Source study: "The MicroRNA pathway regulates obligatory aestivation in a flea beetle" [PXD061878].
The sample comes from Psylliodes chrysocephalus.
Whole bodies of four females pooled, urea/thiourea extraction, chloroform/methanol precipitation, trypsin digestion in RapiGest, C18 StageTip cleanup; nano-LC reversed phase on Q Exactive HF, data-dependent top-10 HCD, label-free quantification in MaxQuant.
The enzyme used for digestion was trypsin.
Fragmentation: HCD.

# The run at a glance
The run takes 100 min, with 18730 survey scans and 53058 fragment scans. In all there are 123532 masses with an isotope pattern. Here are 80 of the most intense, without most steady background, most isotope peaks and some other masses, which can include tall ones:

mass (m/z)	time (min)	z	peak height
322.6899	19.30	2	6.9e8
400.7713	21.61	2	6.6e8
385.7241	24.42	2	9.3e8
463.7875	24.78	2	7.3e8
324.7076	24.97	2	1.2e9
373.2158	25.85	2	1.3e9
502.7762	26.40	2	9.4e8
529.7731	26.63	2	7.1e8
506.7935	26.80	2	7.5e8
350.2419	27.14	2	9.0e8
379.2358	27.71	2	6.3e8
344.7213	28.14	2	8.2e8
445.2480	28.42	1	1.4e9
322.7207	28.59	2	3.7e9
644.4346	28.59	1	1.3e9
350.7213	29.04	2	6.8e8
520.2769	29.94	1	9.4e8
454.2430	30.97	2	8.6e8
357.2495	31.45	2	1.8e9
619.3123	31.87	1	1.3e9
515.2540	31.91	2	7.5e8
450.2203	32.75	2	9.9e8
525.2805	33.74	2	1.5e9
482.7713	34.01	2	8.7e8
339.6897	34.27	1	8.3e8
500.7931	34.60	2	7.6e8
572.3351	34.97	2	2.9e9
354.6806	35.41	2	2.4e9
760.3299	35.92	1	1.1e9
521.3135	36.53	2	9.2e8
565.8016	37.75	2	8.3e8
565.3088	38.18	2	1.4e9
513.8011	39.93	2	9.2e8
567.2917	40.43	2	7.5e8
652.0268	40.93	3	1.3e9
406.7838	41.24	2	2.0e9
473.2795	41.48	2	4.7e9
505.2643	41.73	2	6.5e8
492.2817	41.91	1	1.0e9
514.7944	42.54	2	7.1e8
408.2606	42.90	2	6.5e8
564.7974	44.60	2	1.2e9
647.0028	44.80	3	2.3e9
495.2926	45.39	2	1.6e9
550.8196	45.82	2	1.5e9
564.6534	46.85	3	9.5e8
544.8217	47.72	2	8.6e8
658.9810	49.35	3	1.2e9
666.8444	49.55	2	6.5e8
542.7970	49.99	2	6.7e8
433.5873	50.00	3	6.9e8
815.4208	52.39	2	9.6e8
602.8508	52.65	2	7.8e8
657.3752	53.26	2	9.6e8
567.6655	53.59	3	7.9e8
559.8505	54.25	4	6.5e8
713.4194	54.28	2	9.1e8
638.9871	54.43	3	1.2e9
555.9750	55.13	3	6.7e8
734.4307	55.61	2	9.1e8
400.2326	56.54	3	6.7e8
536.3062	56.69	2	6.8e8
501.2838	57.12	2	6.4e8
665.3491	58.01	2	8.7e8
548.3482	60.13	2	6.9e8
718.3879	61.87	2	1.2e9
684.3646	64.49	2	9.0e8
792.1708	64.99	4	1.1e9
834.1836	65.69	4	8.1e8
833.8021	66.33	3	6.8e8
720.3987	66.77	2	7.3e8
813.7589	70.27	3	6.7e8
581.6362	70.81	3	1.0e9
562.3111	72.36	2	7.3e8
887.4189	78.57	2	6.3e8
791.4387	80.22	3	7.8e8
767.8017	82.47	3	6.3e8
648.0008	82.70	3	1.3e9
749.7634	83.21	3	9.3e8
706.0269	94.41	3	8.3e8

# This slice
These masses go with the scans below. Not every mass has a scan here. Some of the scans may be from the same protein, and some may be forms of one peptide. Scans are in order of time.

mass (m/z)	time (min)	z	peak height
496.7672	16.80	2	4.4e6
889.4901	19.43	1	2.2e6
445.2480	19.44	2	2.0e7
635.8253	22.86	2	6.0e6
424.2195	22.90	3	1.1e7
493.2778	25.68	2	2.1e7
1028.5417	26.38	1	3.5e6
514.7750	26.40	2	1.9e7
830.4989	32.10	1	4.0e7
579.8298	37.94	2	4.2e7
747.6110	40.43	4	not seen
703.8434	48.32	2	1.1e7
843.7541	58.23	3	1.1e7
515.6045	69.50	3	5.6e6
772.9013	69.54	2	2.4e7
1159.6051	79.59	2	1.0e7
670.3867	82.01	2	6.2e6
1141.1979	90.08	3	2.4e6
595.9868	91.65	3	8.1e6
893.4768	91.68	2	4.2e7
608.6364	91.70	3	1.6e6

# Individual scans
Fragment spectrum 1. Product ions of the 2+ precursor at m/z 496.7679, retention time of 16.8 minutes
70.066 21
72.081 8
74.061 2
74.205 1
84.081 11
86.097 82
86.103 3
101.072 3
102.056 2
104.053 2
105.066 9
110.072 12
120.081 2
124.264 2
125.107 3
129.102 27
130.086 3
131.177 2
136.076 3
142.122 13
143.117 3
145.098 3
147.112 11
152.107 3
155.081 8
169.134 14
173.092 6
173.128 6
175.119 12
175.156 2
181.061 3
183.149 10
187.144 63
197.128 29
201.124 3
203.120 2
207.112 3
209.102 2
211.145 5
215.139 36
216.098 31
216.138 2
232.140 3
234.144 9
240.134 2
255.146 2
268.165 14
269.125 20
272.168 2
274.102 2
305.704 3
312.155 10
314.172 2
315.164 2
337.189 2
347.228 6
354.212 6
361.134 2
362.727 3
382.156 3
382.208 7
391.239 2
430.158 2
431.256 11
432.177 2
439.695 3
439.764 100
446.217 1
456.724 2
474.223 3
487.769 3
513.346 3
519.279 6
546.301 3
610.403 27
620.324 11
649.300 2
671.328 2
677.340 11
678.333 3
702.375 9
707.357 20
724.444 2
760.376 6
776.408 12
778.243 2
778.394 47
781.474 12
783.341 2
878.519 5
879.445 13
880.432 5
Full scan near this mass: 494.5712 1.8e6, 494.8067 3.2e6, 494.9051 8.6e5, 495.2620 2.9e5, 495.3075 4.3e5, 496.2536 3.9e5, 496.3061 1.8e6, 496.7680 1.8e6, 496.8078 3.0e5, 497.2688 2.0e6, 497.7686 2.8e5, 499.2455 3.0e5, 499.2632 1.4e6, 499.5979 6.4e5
First choice: LTASTGN(+0.98)ISK
Confidence: 0.98
Peak assignments:
ion	m/z
imm(L/I)	86.097
a2	187.144
y8	778.394
b2	215.139
b2-H2O	197.128
y1-H2O	129.102
y7	707.357
b3-H2O	268.165
y9	879.445
y1	147.112
imm(K-NH3)	84.081
y6	620.324
y2	234.144
internal TA-H2O	155.081
internal TA	173.092
y5	519.279
internal IS-CO	173.128
y8-H2O	760.376
y3	347.228
internal TA-CO	145.098
internal IS	201.124
y1-NH3	130.086
internal TGN(+0.98)	274.102
internal STGN(+0.98)	361.134
imm(T)	74.061

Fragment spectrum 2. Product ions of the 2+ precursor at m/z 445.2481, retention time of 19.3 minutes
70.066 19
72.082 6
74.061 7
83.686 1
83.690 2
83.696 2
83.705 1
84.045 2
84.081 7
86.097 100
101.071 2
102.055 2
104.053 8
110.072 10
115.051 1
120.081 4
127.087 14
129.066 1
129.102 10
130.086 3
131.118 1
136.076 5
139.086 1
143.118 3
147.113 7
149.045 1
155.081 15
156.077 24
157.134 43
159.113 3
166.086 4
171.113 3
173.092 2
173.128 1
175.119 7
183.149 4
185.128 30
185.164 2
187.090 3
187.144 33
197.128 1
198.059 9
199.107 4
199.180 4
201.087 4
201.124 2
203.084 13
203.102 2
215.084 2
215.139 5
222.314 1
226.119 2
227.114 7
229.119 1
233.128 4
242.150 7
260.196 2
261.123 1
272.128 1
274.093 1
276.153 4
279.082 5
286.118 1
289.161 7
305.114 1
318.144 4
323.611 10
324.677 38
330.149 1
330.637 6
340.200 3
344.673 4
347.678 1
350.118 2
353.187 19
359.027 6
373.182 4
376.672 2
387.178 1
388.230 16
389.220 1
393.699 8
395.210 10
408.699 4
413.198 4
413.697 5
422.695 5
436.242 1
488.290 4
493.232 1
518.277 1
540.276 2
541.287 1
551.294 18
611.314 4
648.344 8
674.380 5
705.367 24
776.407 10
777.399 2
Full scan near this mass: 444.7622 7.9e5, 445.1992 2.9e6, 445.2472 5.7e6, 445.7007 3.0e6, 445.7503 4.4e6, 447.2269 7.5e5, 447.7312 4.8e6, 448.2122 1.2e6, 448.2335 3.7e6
First choice: LAGPYVNR
Confidence: 0.99
Peak assignments:
ion	m/z
imm(L/I)	86.097
a2	157.134
y5 2+	324.677
b2	185.128
y6	705.367
imm(P)	70.066
y6 2+	353.187
y4	551.294
y3	388.230
internal GP	155.081
internal GP-CO	127.087
y7	776.407
y5	648.344
y2	289.161
b3	242.150
y1	175.119
imm(V)	72.082
imm(Y)	136.076
y6-NH3 2+	344.673
internal GPY	318.144
y4 2+	276.153
internal PY-CO	233.128
internal AGP	226.119
internal AG-CO	101.071
internal AG	129.066
parent-H2O 2+	436.242
internal PY	261.123

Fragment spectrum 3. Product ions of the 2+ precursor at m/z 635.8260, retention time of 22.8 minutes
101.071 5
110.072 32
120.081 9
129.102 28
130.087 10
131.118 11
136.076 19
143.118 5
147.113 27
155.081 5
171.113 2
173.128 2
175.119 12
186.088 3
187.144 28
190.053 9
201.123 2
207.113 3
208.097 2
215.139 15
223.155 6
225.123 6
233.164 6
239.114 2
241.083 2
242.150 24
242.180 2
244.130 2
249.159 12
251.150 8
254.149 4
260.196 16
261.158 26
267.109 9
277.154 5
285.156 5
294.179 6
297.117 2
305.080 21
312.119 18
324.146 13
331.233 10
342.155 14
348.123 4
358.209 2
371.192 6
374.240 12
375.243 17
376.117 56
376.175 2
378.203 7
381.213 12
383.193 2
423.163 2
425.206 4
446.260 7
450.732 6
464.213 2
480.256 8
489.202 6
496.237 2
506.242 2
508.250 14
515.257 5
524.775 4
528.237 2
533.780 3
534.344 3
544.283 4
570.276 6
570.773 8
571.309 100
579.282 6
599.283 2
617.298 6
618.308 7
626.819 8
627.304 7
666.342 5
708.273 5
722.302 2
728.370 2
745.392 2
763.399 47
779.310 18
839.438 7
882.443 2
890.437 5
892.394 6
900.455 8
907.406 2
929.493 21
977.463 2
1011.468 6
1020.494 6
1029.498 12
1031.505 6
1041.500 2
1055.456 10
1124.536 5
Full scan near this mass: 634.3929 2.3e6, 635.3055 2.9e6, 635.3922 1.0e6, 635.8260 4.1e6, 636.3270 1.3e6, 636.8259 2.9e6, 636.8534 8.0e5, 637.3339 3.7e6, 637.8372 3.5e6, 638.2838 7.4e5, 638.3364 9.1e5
First choice: LQEHPGIDSFK
Confidence: 0.99
Peak assignments:
ion	m/z
y7	763.399
imm(H)	110.072
y1-H2O	129.102
y1	147.113
b2	242.150
b4	508.250
y3	381.213
y9	1029.498
y1-NH3	130.087
imm(F)	120.081
a4	480.256
y10-NH3 2+	570.773
y8	900.455
parent-H2O 2+	626.819
parent-NH3 2+	627.304
y10 2+	579.282
y10-H2O 2+	570.276
b3	371.192
y2	294.179
y8 2+	450.732
b2-NH3	225.123
b8	890.437
y6	666.342
imm(Q)	101.071
y9 2+	515.257
y2-NH3	277.154
b10	1124.536
y7-H2O	745.392
b9	977.463
y8-H2O	882.443
internal PGID	383.193
y4	496.237
y9-H2O 2+	506.242

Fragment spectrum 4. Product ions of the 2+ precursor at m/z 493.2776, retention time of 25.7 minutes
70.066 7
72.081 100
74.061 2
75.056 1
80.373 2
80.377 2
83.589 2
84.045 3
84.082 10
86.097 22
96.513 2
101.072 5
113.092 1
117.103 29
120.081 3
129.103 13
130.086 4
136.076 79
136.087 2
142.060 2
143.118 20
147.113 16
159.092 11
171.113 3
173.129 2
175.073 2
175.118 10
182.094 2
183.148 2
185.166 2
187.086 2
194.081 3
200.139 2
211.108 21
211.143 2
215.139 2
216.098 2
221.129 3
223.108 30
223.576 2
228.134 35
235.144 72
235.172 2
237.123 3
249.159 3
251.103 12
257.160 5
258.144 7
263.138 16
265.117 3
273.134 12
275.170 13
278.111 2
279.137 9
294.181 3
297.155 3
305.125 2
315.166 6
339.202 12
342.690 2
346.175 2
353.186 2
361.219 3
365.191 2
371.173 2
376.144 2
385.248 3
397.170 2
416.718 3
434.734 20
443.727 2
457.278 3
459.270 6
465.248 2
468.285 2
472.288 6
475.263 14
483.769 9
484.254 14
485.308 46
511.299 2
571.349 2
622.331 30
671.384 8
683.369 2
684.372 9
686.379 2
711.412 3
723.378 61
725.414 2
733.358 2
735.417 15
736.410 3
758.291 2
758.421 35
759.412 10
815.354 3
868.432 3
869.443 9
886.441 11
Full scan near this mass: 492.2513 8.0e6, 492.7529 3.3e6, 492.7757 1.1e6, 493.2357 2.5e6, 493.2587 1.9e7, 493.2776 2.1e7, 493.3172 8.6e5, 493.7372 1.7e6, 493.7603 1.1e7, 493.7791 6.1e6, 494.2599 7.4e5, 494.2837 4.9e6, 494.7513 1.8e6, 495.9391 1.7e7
First choice: VQSWPIQK
Confidence: 0.85
Peak assignments:
ion	m/z
imm(V)	72.081
y4	485.308
b2	228.134
y6	758.421
imm(L/I)	86.097
b2-NH3	211.108
y7-H2O 2+	434.734
y1	147.113
internal SWPI	484.254
y2	275.170
y1-H2O	129.103
internal PIQ	339.202
imm(W)	159.092
imm(K-NH3)	84.082
y7-NH3	869.443
y5	671.384
y2-NH3	258.144
imm(P)	70.066
b3	315.166
y2-H2O	257.160
imm(Q)	101.072
y1-NH3	130.086
imm(Q-NH3)	84.045
b3-H2O	297.155
a2	200.139
internal SWP	371.173
y4-NH3	468.285

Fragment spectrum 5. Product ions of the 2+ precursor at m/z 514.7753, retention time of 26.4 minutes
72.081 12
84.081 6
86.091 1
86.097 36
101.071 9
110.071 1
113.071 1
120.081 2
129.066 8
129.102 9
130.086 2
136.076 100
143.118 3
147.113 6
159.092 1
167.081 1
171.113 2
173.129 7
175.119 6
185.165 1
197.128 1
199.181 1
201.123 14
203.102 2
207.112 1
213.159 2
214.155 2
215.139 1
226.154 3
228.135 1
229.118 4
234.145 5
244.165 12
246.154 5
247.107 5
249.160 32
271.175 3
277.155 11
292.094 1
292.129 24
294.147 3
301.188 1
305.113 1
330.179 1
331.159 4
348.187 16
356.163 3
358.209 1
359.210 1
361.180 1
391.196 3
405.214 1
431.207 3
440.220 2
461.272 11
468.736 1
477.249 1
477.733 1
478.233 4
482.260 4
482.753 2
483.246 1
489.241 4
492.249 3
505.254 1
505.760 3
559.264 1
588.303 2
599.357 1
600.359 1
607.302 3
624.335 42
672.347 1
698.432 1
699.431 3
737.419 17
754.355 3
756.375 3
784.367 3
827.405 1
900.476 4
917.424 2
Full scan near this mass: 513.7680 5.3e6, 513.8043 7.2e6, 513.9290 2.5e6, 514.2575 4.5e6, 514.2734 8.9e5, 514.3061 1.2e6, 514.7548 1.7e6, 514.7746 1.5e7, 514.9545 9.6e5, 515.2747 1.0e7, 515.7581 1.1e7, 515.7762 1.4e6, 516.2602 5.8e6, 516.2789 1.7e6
First choice: GAYIYINSK
Confidence: 0.99
Peak assignments:
ion	m/z
imm(Y)	136.076
y5	624.335
imm(L/I)	86.097
internal YI-CO	249.160
b3	292.129
y6	737.419
y3	348.187
y4	461.272
internal YI	277.155
a2	101.071
y1-H2O	129.102
b2	129.066
y1	147.113
imm(K-NH3)	84.081
y2	234.145
y3-NH3	331.159
y7	900.476
internal YINS	478.233
internal YIN	391.196
y1-NH3	130.086
internal YIY	440.220
b4	405.214
internal IN	228.135
y3-H2O	330.179

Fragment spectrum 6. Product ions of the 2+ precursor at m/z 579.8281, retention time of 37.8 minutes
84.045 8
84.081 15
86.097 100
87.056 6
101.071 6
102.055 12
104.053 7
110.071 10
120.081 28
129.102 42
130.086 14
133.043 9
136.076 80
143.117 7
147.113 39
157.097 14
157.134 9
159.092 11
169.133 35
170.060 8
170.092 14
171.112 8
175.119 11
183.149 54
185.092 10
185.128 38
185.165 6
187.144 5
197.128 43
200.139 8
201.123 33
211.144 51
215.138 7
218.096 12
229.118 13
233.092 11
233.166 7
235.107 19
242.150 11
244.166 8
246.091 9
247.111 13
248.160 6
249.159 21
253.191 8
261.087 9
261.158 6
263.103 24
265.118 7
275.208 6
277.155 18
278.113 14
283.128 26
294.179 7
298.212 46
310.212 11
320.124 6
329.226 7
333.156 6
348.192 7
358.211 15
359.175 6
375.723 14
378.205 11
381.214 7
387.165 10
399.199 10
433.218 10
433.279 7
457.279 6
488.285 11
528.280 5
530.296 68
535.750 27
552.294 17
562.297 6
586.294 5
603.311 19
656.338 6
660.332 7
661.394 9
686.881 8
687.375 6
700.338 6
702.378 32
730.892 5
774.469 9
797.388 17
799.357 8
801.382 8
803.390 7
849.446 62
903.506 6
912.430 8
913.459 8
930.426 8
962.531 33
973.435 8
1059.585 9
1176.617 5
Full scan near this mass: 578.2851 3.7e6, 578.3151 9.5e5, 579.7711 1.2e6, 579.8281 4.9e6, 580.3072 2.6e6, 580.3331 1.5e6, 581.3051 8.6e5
First choice: VPLFVDQNVK
Confidence: 0.99
Peak assignments:
ion	m/z
imm(L/I)	86.097
y9 2+	530.296
y7	849.446
b2	197.128
y1-H2O	129.102
y1	147.113
a2	169.133
y8	962.531
y6	702.378
imm(F)	120.081
y5	603.311
internal PLF	358.211
imm(K-NH3)	84.081
y1-NH3	130.086
y4	488.285
b3	310.212
y9	1059.585
imm(Q-NH3)	84.045
b4	457.279
imm(N)	87.056
imm(Q)	101.071

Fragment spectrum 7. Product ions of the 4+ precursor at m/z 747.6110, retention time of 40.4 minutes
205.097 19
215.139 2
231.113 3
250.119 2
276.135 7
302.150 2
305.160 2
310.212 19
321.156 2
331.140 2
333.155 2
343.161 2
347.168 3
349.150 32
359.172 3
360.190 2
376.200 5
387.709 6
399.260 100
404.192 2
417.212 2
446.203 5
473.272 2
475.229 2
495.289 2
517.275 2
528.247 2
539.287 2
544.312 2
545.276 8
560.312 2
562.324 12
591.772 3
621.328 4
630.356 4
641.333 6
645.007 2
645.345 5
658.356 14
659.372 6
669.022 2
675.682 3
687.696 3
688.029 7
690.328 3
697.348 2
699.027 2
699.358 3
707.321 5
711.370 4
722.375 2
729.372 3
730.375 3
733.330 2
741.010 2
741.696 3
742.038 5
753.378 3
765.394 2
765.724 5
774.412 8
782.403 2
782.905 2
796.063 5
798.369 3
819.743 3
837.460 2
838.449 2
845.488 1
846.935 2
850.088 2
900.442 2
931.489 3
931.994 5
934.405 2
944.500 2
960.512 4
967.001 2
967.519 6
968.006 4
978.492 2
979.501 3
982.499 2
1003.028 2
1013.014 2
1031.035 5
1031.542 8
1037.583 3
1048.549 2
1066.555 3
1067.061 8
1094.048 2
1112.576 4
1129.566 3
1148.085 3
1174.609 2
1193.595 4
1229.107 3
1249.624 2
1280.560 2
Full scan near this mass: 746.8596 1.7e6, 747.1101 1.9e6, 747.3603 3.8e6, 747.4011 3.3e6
First choice: not identified

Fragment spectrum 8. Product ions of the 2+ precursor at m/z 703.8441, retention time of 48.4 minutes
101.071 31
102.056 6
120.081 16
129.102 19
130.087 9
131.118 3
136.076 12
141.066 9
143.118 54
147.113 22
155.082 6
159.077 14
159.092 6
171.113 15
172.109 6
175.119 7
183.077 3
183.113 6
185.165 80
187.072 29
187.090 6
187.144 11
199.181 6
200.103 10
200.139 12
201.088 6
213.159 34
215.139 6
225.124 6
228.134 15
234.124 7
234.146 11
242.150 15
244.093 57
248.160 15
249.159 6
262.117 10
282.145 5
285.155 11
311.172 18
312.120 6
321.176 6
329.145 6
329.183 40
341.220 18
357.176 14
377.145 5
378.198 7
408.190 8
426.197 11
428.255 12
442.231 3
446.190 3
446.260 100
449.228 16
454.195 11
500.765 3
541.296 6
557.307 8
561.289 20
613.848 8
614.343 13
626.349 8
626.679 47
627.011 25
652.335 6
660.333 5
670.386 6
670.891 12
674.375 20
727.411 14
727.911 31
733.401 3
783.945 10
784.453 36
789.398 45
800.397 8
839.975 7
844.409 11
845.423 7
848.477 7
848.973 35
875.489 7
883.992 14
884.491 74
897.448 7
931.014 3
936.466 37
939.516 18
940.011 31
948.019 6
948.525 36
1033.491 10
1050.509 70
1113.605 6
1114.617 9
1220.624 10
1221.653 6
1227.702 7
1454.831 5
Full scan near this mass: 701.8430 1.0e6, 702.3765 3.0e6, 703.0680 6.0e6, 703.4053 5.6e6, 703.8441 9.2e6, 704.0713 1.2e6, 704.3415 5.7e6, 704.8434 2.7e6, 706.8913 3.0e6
First choice: GEGINFDLDPTTK
Confidence: 0.99
Peak assignments:
ion	m/z
y4	446.260
y9	1050.509
b3	244.093
y7	789.398
a4	329.183
y8	936.466
b2	187.072
y1	147.113
y6	674.375
y5	561.289
y1-H2O	129.102
imm(F)	120.081
y2	248.160
a2	159.077
b4	357.176
internal GIN	285.155
b5-NH3	454.195
y9-NH3	1033.491
y11	1220.624
y1-NH3	130.087
imm(E)	102.056
internal NFD	377.145

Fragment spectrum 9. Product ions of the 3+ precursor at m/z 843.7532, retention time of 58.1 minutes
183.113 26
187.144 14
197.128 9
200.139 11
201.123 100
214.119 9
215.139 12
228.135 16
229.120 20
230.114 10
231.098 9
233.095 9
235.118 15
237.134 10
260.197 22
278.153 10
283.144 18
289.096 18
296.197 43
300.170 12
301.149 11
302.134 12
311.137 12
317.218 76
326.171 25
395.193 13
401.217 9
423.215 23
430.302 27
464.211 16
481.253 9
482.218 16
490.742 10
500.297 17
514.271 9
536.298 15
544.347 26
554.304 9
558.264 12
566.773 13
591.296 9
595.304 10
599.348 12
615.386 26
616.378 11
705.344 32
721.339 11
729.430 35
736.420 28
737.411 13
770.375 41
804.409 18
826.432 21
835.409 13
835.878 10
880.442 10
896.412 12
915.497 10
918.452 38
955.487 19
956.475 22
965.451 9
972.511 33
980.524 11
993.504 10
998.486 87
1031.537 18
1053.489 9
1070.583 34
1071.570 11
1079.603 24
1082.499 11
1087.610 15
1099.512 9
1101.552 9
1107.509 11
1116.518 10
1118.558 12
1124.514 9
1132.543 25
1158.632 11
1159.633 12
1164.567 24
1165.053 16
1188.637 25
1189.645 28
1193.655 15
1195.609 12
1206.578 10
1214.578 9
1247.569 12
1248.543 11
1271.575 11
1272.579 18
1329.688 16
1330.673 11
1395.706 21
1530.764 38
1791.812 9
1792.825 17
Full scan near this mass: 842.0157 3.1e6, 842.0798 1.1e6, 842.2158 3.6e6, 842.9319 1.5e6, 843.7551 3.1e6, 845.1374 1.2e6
First choice: VTLWVHPFVNSDC(+57.02)QDNADIGLK with an M+1 precursor
Confidence: 0.90
Peak assignments:
ion	m/z
b2	201.123
y3	317.218
b3-H2O	296.197
b6	736.420
y4	430.302
b2-H2O	183.113
b9	1079.603
y20 2+	1164.567
y8 2+	423.215
y2	260.197
y9-NH3	956.475
b12	1395.706
y9-H2O	955.487
b4	500.297
y16	1792.825
b10	1193.655
internal LWVH	536.298
b5	599.348
y10-H2O 2+	558.264
y6-NH3 2+	300.170
y6	616.378
internal VNS	301.149
b8	980.524
y11	1248.543
y21-NH3 2+	1206.578
y10-NH3	1116.518
internal TLW	401.217
y17 2+	965.451
internal VHPF	481.253
y19-NH3 2+	1099.512

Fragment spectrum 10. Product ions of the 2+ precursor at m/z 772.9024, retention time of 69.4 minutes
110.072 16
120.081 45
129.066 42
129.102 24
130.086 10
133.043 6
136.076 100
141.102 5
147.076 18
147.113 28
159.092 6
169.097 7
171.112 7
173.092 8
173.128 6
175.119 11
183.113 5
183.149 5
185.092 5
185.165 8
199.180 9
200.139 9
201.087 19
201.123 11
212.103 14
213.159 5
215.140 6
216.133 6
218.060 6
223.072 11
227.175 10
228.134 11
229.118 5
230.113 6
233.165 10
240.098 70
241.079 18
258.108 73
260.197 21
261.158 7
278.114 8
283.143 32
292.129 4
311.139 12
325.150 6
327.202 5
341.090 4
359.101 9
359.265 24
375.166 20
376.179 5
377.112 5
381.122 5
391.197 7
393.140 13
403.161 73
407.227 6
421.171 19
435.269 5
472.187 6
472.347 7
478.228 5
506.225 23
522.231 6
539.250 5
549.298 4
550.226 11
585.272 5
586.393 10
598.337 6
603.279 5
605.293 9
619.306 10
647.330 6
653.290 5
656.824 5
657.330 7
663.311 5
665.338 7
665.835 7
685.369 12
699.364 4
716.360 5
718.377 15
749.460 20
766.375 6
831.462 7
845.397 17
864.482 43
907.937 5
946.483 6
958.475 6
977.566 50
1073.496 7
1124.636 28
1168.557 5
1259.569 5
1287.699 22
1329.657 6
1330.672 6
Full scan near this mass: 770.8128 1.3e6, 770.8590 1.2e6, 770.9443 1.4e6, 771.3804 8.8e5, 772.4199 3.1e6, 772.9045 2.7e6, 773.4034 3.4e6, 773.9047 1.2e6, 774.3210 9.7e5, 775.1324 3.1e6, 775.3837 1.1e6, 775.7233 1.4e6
First choice: EQYFLDYNIVLK
Confidence: 0.99
Peak assignments:
ion	m/z
imm(Y)	136.076
b3-H2O	403.161
b2	258.108
b2-H2O	240.098
y8	977.566
imm(F)	120.081
y7	864.482
internal YF-CO	283.143
y9	1124.636
y1	147.113
y3	359.265
y1-H2O	129.102
internal LDYN	506.225
y10	1287.699
y2	260.197
y6	749.460
b3	421.171
b2-NH3	241.079
internal DYN	393.140
internal YF	311.139
internal NI	228.134
internal LD-CO	201.123
b4-H2O	550.226
internal FL-CO	233.165
y1-NH3	130.086
y5	586.393
internal NI-CO	200.139
internal YN	278.114
internal IV-CO	185.165
y4	472.347
internal YNI	391.197
internal FL	261.158
a2	230.113
internal IV	213.159
internal NIV	327.202
b5-H2O	663.311
internal LD	229.118
internal YFLD	539.250
internal QY	292.129

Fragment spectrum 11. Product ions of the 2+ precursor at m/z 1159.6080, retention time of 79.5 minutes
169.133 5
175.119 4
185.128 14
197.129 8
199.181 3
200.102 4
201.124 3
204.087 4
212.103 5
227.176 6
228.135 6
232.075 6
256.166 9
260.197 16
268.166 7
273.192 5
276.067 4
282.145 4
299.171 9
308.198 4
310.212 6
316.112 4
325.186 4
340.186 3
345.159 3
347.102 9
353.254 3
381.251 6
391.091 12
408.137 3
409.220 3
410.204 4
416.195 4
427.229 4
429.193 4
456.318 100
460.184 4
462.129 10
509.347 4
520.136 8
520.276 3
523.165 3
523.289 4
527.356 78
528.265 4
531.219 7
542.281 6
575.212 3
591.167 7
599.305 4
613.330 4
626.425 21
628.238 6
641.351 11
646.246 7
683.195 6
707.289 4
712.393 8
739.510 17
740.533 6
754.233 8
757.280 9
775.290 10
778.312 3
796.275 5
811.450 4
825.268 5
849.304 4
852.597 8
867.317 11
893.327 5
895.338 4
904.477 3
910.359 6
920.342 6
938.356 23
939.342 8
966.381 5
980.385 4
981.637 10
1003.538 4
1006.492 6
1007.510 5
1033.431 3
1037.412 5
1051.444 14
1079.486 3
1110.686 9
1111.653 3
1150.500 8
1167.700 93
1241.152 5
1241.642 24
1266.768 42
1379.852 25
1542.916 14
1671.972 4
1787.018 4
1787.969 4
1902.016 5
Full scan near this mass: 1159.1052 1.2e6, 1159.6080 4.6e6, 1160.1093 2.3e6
First choice: ALAC(+57.02)DDEYLVGEEILVAPVIK with an M+1 precursor
Confidence: 0.99
Peak assignments:
ion	m/z
y4	456.318
y11	1167.700
y5	527.356
y12	1266.768
y13	1379.852
b8	938.356
y6	626.425
y7	739.510
y2	260.197
b2	185.128
y14	1542.916
b9	1051.444
internal C(+57.02)DD	391.091
b7	775.290
internal AC(+57.02)DD	462.129
y9	981.637
b3	256.166
y10	1110.686
internal AC(+57.02)D	347.102
b7-H2O	757.280
b10	1150.500
internal PV	197.129
y8	852.597
internal C(+57.02)DDE	520.136
internal VAP	268.166
b5	531.219
b6	646.246
internal PVI	310.212
b8-H2O	920.342
internal AC(+57.02)	232.075
internal IL	227.176
b6-H2O	628.238
a8	910.359
internal LVAP	381.251
y17	1902.016
internal PV-CO	169.133
internal C(+57.02)D	276.067
internal LAC(+57.02)D	460.184
b4	416.195
y15	1671.972
internal GEE	316.112
internal DDEY	523.165
internal IL-CO	199.181
internal LAC(+57.02)	345.159
b9-H2O	1033.431

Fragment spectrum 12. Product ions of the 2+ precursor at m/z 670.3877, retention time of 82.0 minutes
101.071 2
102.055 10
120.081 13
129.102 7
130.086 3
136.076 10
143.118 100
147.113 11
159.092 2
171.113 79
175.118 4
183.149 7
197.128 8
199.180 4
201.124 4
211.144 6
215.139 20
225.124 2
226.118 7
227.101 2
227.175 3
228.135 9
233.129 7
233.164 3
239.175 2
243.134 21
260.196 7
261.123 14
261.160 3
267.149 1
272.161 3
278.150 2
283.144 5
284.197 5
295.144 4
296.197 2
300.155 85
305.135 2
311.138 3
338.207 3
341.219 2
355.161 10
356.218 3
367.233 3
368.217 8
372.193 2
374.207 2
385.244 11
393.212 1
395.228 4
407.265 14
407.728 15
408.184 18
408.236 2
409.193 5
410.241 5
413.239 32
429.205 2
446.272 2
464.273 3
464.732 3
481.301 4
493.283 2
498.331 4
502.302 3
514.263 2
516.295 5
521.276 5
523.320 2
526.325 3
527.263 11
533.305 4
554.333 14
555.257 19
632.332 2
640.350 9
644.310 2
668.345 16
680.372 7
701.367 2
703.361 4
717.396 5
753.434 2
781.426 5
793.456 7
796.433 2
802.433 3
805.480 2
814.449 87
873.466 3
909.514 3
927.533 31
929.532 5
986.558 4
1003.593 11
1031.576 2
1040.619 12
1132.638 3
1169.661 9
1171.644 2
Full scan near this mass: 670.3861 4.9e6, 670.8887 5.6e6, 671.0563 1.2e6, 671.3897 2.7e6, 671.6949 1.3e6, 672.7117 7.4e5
First choice: GIEILPYFFLK
Confidence: 0.99
Peak assignments:
ion	m/z
a2	143.118
y6	814.449
b3	300.155
b2	171.113
b4	413.239
y7	927.533
internal IE	243.134
internal IE-CO	215.139
internal PYFF	555.257
internal PYFFL	668.345
y6 2+	407.728
y3	407.265
internal PY	261.123
y4	554.333
imm(F)	120.081
y8	1040.619
y1	147.113
a4	385.244
imm(E)	102.055
imm(Y)	136.076
y9	1169.661
internal LP-CO	183.149
internal PY-CO	233.129
y2	260.196
y1-H2O	129.102
internal LP	211.144
y5	717.396
internal YF-CO	283.144
internal LPYF	521.276
a5	498.331
internal IL-CO	199.180
internal FF	295.144
b4-H2O	395.228
y1-NH3	130.086
internal FL-CO	233.164
internal YF	311.138
internal IEI-H2O	338.207
internal IL	227.175
a3	272.161
internal IEI	356.218
internal FL	261.160
b5	526.325
y7 2+	464.273
internal IE-H2O	225.124
internal LPY	374.207
internal FF-CO	267.149

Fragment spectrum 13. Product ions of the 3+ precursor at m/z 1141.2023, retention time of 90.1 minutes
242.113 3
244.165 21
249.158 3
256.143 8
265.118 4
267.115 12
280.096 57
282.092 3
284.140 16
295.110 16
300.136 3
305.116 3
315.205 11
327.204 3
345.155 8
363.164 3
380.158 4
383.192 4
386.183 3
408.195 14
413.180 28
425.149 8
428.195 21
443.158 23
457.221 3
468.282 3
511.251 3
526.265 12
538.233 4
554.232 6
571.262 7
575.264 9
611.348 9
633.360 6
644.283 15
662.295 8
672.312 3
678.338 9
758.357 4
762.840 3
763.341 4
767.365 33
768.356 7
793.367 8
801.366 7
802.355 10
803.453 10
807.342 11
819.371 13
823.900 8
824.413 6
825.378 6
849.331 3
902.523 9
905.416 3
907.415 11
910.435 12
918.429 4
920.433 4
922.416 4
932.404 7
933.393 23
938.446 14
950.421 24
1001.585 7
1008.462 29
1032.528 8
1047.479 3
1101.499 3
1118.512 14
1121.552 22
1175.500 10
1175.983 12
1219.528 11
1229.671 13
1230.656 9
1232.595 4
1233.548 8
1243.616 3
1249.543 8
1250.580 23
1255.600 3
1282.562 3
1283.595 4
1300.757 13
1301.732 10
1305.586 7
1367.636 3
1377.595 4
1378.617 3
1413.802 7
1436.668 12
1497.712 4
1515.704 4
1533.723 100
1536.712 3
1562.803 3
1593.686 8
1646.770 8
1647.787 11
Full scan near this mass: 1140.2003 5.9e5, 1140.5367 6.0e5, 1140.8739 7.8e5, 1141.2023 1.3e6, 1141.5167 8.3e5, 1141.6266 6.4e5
First choice: WAQANTFMPAMQFSYLPWEITNDTFDAPK with an M+1 precursor
Confidence: 0.99
Peak assignments:
ion	m/z
y13	1533.723
y13 2+	767.365
y9	1008.462
internal PWE	413.180
b8	950.421
y11	1250.580
b8-NH3	933.393
y10	1121.552
internal PAMQ	428.195
y2	244.165
internal PW	284.140
b10	1118.512
b7	819.371
internal LPWE	526.265
y12	1436.668
y8	907.415
y3	315.205
b7-NH3	802.355
y6	678.338
internal PAMQF	575.264
b14-H2O	1593.686
internal NTF-H2O	345.155
y14 2+	823.900
b11	1249.543
y7	793.367
internal PAMQFS	662.295
internal PW-CO	256.143
y11-NH3	1233.548
b8-H2O	932.404
b7-H2O	801.366
b5	571.262
b5-NH3	554.232
y13-H2O	1515.704
y13-H2O 2+	758.357
b12	1377.595
y11-H2O	1232.595
internal MPA	300.136
b6	672.312
b3	386.183
b9	1047.479
b4	457.221
internal NTF	363.164
internal FSYL	511.251
b10-NH3	1101.499

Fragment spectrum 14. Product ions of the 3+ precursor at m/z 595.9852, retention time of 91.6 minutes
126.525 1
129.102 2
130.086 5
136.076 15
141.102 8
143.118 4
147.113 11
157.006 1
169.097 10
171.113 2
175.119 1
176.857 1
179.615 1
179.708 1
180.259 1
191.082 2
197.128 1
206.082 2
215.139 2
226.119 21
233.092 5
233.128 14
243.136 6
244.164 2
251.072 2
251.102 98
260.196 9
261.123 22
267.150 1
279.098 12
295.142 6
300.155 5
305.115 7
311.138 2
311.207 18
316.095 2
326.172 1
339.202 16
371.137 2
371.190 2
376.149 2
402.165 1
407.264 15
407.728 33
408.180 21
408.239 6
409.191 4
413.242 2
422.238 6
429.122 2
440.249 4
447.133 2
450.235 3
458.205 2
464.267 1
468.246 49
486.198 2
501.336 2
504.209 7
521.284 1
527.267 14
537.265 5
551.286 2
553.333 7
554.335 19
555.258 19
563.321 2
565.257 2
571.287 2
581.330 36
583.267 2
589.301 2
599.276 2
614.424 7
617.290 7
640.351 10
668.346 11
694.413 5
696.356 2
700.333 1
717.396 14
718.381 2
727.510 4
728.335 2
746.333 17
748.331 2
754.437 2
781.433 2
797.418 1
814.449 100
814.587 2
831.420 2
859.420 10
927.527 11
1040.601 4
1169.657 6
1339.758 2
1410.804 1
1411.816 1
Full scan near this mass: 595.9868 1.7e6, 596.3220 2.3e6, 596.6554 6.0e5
Relative to scan 12, the neutral mass is about 446.17 Da heavier. The peaks in common include that scan's y4, y5, y6, y6 2+, y7, y7 2+, y8 and y9. Moved by the same mass: scan 12's b2 to 617.290 (b6 here), b3 to 746.333 (b7 here), b4 to 859.420 (b8 here).
First choice: DYPAGIEILPYFFLK
Confidence: 0.99
Peak assignments:
ion	m/z
y6	814.449
a2	251.102
internal PAGIE	468.246
internal PAGIEI	581.330
y6 2+	407.728
internal YP	261.123
internal PAG	226.119
y4	554.335
internal PYFF	555.258
b7	746.333
internal PAGI	339.202
y3	407.264
imm(Y)	136.076
y5	717.396
internal YP-CO	233.128
b2	279.098
y7	927.527
internal PYFFL	668.346
y1	147.113
b8	859.420
internal PA	169.097
y2	260.196
internal PA-CO	141.102
b5	504.209
b6	617.290
y9	1169.657
internal IE	243.136
internal FF	295.142
y1-NH3	130.086
internal GIE	300.155
y8	1040.601
internal GI-CO	143.118
internal GI	171.113
b7-H2O	728.335
y11	1339.758
b3	376.149
a8	831.420
internal YF	311.138
y13 2+	754.437
internal YFF	458.205
internal YFFL	571.287
internal GIEI	413.242
y1-H2O	129.102
internal AGIE	371.190
b6-H2O	599.276
b5-H2O	486.198
internal IE-CO	215.139
a6	589.301
y12 13C	1411.816
y12	1410.804
y7 2+	464.267
y6-NH3	797.418
internal FF-CO	267.150

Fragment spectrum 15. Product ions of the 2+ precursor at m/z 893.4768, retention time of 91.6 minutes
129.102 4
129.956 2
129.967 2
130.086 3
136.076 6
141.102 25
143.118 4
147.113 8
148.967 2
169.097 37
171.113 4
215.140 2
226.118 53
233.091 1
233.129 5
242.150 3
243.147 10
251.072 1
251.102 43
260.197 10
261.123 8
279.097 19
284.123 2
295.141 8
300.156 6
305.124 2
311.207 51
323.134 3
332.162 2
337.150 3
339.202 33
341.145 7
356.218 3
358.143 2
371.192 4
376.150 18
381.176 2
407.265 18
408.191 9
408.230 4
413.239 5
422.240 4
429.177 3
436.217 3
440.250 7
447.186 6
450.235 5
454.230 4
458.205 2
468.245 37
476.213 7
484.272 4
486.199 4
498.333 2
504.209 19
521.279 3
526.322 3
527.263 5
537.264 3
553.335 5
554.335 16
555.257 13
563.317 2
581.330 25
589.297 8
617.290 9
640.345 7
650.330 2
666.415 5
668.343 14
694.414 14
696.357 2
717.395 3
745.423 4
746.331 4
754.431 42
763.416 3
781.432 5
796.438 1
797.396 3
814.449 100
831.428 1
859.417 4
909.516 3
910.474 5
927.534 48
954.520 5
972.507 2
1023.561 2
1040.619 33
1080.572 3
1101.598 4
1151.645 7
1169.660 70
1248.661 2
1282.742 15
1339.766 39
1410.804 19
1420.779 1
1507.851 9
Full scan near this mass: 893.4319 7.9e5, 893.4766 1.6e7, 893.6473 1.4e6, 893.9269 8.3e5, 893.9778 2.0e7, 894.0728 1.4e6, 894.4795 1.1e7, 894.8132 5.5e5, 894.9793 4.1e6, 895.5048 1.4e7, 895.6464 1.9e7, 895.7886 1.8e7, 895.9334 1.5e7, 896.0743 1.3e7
Same neutral mass as scan 14, in a different charge state and at about the same time. The peaks in common include that scan's y5, y6, y7, y8, y9, y11, y12 and y13 2+.
First choice: DYPAGIEILPYFFLK
Confidence: 0.99
Peak assignments:
ion	m/z
y6	814.449
y9	1169.660
internal PAG	226.118
y7	927.534
a2	251.102
y13 2+	754.431
y11	1339.766
internal PA	169.097
internal PAGIE	468.245
internal PAGI	339.202
y8	1040.619
internal PA-CO	141.102
internal PAGIEI	581.330
b5	504.209
b2	279.097
y12	1410.804
b3	376.150
y3	407.265
y4	554.335
y10	1282.742
internal PYFFL	668.343
internal PYFF	555.257
y2	260.197
y13	1507.851
internal PYF	408.191
b6	617.290
internal FF	295.141
a6	589.297
internal YP	261.123
y1	147.113
a5	476.213
y9-H2O	1151.645
internal GIE	300.156
imm(Y)	136.076
b4	447.186
internal YP-CO	233.129
internal GIEI	413.239
internal AGIE	371.192
b7	746.331
internal GI-CO	143.118
y1-H2O	129.102
b5-H2O	486.199
internal GI	171.113
internal FFL	408.230
y13-H2O 2+	745.423
b8	859.417
y1-NH3	130.086
y5	717.395
internal IEI	356.218
internal LPYF	521.279
internal AGI	242.150
b4-H2O	429.177
b3-H2O	358.143
b9	972.507
internal YPA	332.162
internal YFF	458.205
a8	831.428

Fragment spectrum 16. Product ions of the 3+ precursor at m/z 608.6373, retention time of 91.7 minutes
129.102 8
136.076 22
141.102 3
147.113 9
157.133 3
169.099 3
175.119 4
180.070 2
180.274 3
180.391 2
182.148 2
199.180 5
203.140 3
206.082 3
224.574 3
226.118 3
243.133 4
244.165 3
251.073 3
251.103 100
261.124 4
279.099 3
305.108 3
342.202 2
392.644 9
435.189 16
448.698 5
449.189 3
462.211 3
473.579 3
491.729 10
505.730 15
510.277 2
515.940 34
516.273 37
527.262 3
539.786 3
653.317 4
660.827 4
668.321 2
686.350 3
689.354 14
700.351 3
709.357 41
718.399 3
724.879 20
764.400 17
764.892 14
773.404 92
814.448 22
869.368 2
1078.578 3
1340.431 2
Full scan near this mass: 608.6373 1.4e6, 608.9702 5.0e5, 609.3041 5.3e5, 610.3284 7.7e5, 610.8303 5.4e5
First choice: no confident match

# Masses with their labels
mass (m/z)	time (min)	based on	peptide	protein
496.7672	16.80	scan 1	LTASTGN(+0.98)ISK	Glycoside hydrolase family 31 (A0A9P0CPN3)
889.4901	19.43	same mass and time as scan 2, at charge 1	LAGPYVNR	Glycoside hydrolase family 31 (A0A9P0CPN3)
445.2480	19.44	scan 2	LAGPYVNR	Glycoside hydrolase family 31 (A0A9P0CPN3)
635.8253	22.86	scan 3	LQEHPGIDSFK	Glycoside hydrolase family 31 (A0A9P0CPN3)
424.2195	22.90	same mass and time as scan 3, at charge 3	LQEHPGIDSFK	Glycoside hydrolase family 31 (A0A9P0CPN3)
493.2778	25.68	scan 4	VQSWPIQK	Glycoside hydrolase family 31 (A0A9P0CPN3)
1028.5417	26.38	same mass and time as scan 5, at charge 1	GAYIYINSK	Glycoside hydrolase family 31 (A0A9P0CPN3)
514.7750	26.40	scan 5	GAYIYINSK	Glycoside hydrolase family 31 (A0A9P0CPN3)
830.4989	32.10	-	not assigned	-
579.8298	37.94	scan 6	VPLFVDQNVK	Glycoside hydrolase family 31 (A0A9P0CPN3)
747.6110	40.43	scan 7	not assigned	-
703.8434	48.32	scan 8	GEGINFDLDPTTK	Glycoside hydrolase family 31 (A0A9P0CPN3)
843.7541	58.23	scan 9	VTLWVHPFVNSDC(+57.02)QDNADIGLK with an M+1 precursor	Glycoside hydrolase family 31 (A0A9P0CPN3)
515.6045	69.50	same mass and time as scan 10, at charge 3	EQYFLDYNIVLK	Glycoside hydrolase family 31 (A0A9P0CPN3)
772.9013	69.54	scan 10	EQYFLDYNIVLK	Glycoside hydrolase family 31 (A0A9P0CPN3)
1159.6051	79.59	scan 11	ALAC(+57.02)DDEYLVGEEILVAPVIK with an M+1 precursor	Glycoside hydrolase family 31 (A0A9P0CPN3)
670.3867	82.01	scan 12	GIEILPYFFLK	Glycoside hydrolase family 31 (A0A9P0CPN3)
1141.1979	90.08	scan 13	WAQANTFMPAMQFSYLPWEITNDTFDAPK with an M+1 precursor	Glycoside hydrolase family 31 (A0A9P0CPN3)
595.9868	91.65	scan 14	DYPAGIEILPYFFLK	Glycoside hydrolase family 31 (A0A9P0CPN3)
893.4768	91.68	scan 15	DYPAGIEILPYFFLK	Glycoside hydrolase family 31 (A0A9P0CPN3)
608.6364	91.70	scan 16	not assigned	-

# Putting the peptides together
- Scans 1, 2, 3, 4, 5, 6, 8, 9, 10, 11, 12, 13, 14 and 15: 13 peptides of Glycoside hydrolase family 31 (PSYICH_LOCUS4516, A0A9P0CPN3). These scans cover residues 28-40, 44-53, 125-132, 161-179, 190-209, 310-331, 374-384, 497-525, 569-589 and 621-635 of its 636 residues.